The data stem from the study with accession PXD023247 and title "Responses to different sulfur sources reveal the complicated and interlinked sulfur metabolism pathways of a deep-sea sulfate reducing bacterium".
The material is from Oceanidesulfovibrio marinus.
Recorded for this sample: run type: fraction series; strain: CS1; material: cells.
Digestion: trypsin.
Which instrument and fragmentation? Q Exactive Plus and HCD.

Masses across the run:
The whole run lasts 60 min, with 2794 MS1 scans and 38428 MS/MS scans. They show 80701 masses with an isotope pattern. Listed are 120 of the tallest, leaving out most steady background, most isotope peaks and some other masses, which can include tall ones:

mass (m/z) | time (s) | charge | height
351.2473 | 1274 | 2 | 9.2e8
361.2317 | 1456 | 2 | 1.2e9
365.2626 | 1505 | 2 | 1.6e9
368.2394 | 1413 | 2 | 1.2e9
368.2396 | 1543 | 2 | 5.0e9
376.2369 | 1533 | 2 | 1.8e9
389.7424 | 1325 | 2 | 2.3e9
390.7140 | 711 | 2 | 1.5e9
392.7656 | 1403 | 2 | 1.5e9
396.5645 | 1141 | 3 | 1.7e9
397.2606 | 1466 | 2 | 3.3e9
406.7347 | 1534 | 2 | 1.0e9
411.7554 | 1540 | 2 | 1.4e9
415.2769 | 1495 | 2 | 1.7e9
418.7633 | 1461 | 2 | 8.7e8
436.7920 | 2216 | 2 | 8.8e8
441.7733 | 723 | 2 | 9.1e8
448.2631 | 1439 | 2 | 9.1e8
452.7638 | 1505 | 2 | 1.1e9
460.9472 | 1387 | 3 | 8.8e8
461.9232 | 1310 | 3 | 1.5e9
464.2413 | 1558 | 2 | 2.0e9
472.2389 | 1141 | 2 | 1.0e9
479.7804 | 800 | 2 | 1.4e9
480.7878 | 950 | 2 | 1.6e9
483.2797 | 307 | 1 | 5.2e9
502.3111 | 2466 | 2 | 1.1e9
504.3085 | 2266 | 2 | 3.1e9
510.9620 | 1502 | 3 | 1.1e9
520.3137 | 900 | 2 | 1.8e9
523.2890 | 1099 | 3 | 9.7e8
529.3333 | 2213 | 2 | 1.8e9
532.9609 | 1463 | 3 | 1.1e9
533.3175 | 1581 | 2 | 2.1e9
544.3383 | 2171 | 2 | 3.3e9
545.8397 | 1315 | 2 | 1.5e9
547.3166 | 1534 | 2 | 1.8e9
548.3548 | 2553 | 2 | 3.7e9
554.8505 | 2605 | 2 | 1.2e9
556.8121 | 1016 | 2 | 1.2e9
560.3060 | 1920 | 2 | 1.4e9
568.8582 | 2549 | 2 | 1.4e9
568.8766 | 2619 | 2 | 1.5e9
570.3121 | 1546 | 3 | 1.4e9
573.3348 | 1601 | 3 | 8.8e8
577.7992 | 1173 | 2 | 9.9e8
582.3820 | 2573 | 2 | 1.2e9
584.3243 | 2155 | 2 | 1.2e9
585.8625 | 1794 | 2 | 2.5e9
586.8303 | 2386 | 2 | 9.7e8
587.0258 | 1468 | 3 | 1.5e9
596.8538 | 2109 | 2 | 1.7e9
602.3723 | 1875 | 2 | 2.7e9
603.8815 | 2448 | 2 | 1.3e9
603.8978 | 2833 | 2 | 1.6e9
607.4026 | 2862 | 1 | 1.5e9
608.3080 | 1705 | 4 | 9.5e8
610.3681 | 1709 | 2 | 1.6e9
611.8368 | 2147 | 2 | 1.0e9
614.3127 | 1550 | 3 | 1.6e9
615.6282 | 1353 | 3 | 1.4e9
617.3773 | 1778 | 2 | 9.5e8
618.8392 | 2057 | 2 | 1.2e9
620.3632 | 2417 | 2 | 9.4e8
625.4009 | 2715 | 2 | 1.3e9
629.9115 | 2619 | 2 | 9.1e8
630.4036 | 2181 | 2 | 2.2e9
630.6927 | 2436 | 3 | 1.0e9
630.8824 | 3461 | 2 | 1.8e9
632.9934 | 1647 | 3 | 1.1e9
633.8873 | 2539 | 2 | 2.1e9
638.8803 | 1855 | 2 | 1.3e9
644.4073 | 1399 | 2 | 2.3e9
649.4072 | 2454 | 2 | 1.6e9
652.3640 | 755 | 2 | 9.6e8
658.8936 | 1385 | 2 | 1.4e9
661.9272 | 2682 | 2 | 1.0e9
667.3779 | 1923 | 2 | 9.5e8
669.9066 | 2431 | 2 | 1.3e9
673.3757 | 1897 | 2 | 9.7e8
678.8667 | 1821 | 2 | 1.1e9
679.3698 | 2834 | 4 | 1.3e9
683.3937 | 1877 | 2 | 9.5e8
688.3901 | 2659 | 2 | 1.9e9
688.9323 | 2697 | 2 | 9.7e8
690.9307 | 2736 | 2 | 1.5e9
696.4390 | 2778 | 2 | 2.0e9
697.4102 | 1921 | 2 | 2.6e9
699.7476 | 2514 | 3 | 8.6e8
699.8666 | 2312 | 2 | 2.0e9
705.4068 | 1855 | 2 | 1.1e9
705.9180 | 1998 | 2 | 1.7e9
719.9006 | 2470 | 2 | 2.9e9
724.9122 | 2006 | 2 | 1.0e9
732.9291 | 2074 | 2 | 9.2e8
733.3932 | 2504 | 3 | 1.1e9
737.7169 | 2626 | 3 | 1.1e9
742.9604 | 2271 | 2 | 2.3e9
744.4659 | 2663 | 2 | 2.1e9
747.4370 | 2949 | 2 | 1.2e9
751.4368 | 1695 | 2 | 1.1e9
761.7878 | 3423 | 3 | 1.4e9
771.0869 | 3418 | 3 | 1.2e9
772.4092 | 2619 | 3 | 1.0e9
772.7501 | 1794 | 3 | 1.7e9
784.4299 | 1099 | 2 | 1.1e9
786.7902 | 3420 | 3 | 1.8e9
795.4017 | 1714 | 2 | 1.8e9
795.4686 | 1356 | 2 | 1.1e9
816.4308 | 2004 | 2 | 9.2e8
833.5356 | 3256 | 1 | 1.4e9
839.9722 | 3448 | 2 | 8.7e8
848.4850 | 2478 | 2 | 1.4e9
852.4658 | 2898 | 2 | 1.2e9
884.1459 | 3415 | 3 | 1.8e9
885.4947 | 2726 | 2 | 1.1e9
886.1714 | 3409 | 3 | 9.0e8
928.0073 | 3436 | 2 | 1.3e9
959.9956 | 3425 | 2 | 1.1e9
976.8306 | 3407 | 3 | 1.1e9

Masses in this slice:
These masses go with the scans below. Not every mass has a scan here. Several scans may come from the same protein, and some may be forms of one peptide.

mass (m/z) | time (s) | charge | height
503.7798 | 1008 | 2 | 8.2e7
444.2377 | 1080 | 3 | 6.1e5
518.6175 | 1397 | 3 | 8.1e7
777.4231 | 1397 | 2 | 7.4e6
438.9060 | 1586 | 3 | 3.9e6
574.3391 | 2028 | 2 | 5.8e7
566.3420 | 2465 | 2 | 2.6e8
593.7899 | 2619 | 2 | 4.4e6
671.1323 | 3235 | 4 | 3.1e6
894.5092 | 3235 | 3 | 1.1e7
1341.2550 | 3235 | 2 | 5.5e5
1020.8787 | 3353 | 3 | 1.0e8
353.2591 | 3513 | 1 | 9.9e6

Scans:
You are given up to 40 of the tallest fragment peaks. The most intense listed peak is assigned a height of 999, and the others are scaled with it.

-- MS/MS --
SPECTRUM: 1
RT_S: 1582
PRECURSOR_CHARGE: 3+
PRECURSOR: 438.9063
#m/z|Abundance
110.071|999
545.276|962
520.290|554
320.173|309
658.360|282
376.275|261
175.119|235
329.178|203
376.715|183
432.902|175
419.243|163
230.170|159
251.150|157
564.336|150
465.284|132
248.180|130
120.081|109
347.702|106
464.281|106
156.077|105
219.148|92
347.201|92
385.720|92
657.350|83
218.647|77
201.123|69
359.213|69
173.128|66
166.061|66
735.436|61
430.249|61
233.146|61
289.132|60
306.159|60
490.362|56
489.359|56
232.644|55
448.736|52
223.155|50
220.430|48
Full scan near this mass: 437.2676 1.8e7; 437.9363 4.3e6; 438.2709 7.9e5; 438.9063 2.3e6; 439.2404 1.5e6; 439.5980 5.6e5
Best match: (+229.16)-EADLHTLMR
Chance of being right: 99%
Ions assigned: 175.119 (y1), 306.159 (y2), 419.243 (y3), 520.290 (y4), 657.350 (y5), 329.178 (y5^2), 385.720 (y6^2), 359.213 (b1), 430.249 (b2), 545.276 (b3), 658.360 (b4), 448.736 (b6^2), 289.132 (y2-NH3), 320.173 (y5-H2O^2), 376.715 (y6-H2O^2), 432.902 (parent-H2O^3), 223.155 (int. LH-CO), 251.150 (int. LH), 465.284 (int. LHTL), 110.071 (immonium H), 230.170 (whole tag)

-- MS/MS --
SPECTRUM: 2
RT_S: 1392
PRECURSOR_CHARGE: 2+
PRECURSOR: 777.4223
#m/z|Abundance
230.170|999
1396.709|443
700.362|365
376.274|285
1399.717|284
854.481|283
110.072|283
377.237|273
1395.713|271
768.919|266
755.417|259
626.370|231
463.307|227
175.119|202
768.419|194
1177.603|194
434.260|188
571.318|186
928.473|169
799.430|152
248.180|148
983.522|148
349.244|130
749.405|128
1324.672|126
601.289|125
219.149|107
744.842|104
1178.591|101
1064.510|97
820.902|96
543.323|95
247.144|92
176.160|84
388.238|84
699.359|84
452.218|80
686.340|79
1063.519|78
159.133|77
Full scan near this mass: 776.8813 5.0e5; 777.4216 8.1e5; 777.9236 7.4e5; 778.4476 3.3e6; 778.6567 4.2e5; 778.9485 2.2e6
Best match: (+229.16)-FGHEVEYSK(+229.16)
Chance of being right: 99%
Ions assigned: 376.274 (y1), 463.307 (y2), 626.370 (y3), 755.417 (y4), 854.481 (y5), 983.522 (y6), 1177.603 (y8), 377.237 (b1), 434.260 (b2), 571.318 (b3), 700.362 (b4), 799.430 (b5), 928.473 (b6), 349.244 (a1), 543.323 (a3), 768.419 (parent-H2O^2), 110.072 (immonium H), 230.170 (whole tag), 768.919 (parent-H2O^2 13C)

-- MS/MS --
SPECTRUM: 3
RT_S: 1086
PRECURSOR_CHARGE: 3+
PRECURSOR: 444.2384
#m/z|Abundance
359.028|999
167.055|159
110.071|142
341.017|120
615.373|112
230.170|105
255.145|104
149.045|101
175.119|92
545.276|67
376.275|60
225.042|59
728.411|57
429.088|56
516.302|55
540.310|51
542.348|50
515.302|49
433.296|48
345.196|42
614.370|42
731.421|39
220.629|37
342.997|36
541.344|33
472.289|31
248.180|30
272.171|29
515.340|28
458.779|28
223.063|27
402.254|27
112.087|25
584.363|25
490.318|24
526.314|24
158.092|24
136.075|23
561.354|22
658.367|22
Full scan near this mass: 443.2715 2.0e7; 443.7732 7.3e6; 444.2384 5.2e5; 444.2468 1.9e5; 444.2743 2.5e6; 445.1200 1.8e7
Best match: (+229.16)-EADLHTLM(+15.99)R
Chance of being right: 35%
Ions assigned: 175.119 (y1), 545.276 (b3), 658.367 (b4), 158.092 (y1-NH3), 472.289 (y4-CH4SO), 402.254 (a2), 110.071 (immonium H), 112.087 (immonium R-NH3), 230.170 (whole tag)

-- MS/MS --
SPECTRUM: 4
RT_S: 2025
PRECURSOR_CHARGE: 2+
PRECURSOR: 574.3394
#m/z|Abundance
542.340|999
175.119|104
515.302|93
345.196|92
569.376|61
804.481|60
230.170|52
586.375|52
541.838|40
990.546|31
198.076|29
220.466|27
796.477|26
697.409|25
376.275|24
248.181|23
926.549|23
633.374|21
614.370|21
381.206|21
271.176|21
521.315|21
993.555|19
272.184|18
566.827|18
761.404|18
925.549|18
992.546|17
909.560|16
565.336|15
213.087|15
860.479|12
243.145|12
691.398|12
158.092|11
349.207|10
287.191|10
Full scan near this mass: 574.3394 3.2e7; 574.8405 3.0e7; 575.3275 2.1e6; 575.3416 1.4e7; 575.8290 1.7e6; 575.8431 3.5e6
Best match: (+229.16)-GLDVM(+15.99)VIR
Chance of being right: 99%
Ions assigned: 175.119 (y1), 633.374 (y5), 287.191 (b1), 515.302 (b3), 614.370 (b4), 761.404 (b5), 860.479 (b6), 158.092 (y1-NH3), 271.176 (y2-NH3), 569.376 (y5-CH4SO), 697.409 (b5-CH4SO), 796.477 (b6-CH4SO), 909.560 (b7-CH4SO), 586.375 (a4), 542.340 (parent-CH4SO^2), 565.336 (parent-H2O^2), 230.170 (whole tag)

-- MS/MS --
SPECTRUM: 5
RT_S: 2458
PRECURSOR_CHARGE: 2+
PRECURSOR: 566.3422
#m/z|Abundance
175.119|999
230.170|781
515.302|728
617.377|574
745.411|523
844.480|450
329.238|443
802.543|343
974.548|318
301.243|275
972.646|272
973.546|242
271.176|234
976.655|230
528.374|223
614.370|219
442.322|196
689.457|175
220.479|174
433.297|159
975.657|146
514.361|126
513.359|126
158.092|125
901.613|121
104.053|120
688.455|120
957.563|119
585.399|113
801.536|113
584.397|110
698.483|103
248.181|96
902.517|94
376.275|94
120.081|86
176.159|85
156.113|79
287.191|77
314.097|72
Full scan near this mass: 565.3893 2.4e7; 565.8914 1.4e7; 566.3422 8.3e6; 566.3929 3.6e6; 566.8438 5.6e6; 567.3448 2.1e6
Compared with scan 4, the neutral mass is about 15.99 Da lighter. The peaks in common include scan 4's b1, b3, b4 and y1. Shifted by that mass: that scan's b5 to 745.411, b6 to 844.480, y5 to 617.377.
Best match: (+229.16)-GLDVMVIR
Chance of being right: 99%
Ions assigned: 175.119 (y1), 617.377 (y5), 287.191 (b1), 515.302 (b3), 614.370 (b4), 745.411 (b5), 844.480 (b6), 957.563 (b7), 158.092 (y1-NH3), 271.176 (y2-NH3), 104.053 (immonium M), 230.170 (whole tag)

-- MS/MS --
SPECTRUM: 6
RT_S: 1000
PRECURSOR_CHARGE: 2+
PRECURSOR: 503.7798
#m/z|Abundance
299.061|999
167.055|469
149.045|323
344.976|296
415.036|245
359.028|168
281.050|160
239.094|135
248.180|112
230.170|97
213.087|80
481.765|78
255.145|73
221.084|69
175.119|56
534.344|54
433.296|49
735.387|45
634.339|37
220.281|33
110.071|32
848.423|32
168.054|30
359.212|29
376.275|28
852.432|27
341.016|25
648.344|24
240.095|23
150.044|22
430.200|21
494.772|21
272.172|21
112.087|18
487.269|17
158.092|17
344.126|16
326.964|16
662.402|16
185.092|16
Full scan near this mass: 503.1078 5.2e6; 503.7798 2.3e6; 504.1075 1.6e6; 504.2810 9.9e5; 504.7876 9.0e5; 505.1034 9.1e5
Best match: (+229.16)-EAGFTPR
Chance of being right: 90%
Ions assigned: 175.119 (y1), 272.172 (y2), 648.344 (y6), 359.212 (b1), 487.269 (b3), 634.339 (b4), 735.387 (b5), 158.092 (y1-NH3), 255.145 (y2-NH3), 494.772 (parent-H2O^2), 112.087 (immonium R-NH3), 230.170 (whole tag)

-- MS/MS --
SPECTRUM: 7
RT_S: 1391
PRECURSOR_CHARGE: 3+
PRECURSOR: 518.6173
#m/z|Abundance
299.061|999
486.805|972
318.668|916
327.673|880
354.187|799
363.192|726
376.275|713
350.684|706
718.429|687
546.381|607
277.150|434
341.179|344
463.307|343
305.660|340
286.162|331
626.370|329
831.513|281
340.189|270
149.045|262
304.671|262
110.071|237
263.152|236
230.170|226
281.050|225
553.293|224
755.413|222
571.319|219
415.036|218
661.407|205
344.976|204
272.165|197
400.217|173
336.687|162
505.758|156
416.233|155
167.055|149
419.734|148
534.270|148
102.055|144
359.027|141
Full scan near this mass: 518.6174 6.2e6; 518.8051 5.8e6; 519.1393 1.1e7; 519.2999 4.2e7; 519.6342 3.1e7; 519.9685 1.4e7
Same neutral mass as scan 2, at another charge and at about the same time. The peaks in common include scan 2's b3, y1, y2, y3 and y4.
Best match: (+229.16)-FGHEVEYSK(+229.16)
Chance of being right: 99%
Ions assigned: 376.275 (y1), 463.307 (y2), 626.370 (y3), 755.413 (y4), 571.319 (b3), 286.162 (b3^2), 350.684 (b4^2), 400.217 (b5^2), 102.055 (immonium E), 110.071 (immonium H), 230.170 (whole tag)
Likely also present: (+229.16)-DAHTALGDGIK(+229.16), charge 3, m/z 519.30; its peaks: 416.233 (b2), 546.381 (y3), 553.293 (b3), 661.407 (y4), 718.429 (y5), 831.513 (y6)

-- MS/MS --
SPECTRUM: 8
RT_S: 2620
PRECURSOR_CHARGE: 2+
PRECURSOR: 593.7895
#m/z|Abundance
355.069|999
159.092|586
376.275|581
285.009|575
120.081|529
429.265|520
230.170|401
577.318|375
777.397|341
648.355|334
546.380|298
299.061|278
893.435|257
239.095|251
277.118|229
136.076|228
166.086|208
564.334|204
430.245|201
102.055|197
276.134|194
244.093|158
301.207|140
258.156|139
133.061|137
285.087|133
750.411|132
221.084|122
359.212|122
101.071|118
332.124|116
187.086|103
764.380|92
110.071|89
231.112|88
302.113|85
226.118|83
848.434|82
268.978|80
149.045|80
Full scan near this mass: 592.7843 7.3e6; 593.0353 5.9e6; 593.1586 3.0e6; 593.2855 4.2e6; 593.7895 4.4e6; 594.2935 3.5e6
Best match: no confident match

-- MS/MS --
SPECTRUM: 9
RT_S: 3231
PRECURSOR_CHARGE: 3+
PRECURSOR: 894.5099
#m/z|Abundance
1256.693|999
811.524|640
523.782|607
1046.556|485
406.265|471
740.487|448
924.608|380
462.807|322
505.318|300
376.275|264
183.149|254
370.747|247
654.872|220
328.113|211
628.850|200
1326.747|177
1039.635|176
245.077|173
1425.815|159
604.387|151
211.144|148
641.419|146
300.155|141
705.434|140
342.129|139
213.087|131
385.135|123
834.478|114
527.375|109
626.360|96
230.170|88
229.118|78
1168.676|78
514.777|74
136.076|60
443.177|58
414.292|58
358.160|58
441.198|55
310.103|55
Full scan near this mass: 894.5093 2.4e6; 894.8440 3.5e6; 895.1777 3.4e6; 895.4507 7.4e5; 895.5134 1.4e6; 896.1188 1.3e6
Best match: (+229.16)-ALLGGVAIDETGVPLPDETVEK(+229.16)
Chance of being right: 99%
Ions assigned: 376.275 (y1), 505.318 (y2), 604.387 (y3), 705.434 (y4), 834.478 (y5), 1046.556 (y7), 523.782 (y7^2), 1256.693 (y9), 628.850 (y9^2), 414.292 (b2), 527.375 (b3), 641.419 (b5), 740.487 (b6), 811.524 (b7), 924.608 (b8), 1039.635 (b9), 1168.676 (b10), 1326.747 (b12), 1425.815 (b13), 514.777 (y7-H2O^2), 183.149 (int. PL-CO), 211.144 (int. PL), 213.087 (int. PD), 229.118 (int. ID), 245.077 (int. DE), 300.155 (int. AID), 342.129 (int. PDE), 358.160 (int. IDE), 443.177 (int. PDET), 230.170 (whole tag)

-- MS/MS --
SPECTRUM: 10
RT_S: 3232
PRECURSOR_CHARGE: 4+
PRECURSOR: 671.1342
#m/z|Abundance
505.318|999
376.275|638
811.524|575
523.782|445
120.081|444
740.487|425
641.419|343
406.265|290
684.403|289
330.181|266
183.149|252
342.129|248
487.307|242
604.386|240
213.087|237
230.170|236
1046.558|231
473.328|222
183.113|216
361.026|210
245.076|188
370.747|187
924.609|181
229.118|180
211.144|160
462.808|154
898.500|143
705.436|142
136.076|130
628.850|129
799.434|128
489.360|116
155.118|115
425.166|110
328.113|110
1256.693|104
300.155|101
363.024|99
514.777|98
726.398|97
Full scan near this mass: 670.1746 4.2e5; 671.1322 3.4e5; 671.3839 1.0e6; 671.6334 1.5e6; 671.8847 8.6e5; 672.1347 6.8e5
Same neutral mass as scan 9, in a different charge state and at about the same time. Shared peaks include that scan's y1, y2, y3, y4, y7, y7^2, y9 and y9^2.
Best match: (+229.16)-ALLGGVAIDETGVPLPDETVEK(+229.16)
Chance of being right: 90%
Ions assigned: 376.275 (y1), 505.318 (y2), 604.386 (y3), 705.436 (y4), 1046.558 (y7), 523.782 (y7^2), 1256.693 (y9), 628.850 (y9^2), 641.419 (b5), 740.487 (b6), 811.524 (b7), 924.609 (b8), 487.307 (y2-H2O), 514.777 (y7-H2O^2), 183.149 (int. PL-CO), 211.144 (int. PL), 213.087 (int. PD), 229.118 (int. ID), 245.076 (int. DE), 300.155 (int. AID), 342.129 (int. PDE), 230.170 (whole tag)

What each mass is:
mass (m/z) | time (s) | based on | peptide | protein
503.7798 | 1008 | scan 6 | (+229.16)-EAGFTPR | mqnC
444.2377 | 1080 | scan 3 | (+229.16)-EADLHTLM(+15.99)R (only a guess) | mqnC, if the peptide is right
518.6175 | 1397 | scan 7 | (+229.16)-FGHEVEYSK(+229.16) | leuB
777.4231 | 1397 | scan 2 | (+229.16)-FGHEVEYSK(+229.16) | leuB
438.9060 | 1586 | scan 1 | (+229.16)-EADLHTLMR | mqnC
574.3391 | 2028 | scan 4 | (+229.16)-GLDVM(+15.99)VIR | leuB
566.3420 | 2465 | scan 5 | (+229.16)-GLDVMVIR | leuB
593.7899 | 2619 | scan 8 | unassigned | -
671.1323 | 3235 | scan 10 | (+229.16)-ALLGGVAIDETGVPLPDETVEK(+229.16) | leuB
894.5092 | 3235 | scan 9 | (+229.16)-ALLGGVAIDETGVPLPDETVEK(+229.16) | leuB
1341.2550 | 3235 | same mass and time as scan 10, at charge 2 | (+229.16)-ALLGGVAIDETGVPLPDETVEK(+229.16) | leuB
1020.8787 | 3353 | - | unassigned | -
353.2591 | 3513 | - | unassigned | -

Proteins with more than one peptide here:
- Scans 1 and 6: 2 peptides of Cyclic dehypoxanthine futalosine synthase (mqnC, A0ABX6NMS6). These scans cover residues 33-41 and 358-364 of its 381 residues. Scan 3 may belong here too.
- Scans 2, 4, 5, 7, 9 and 10: 3 peptides of 3-isopropylmalate dehydrogenase (leuB, A0A6P1ZGP7). These scans cover residues 32-62 and 128-135 of its 358 residues.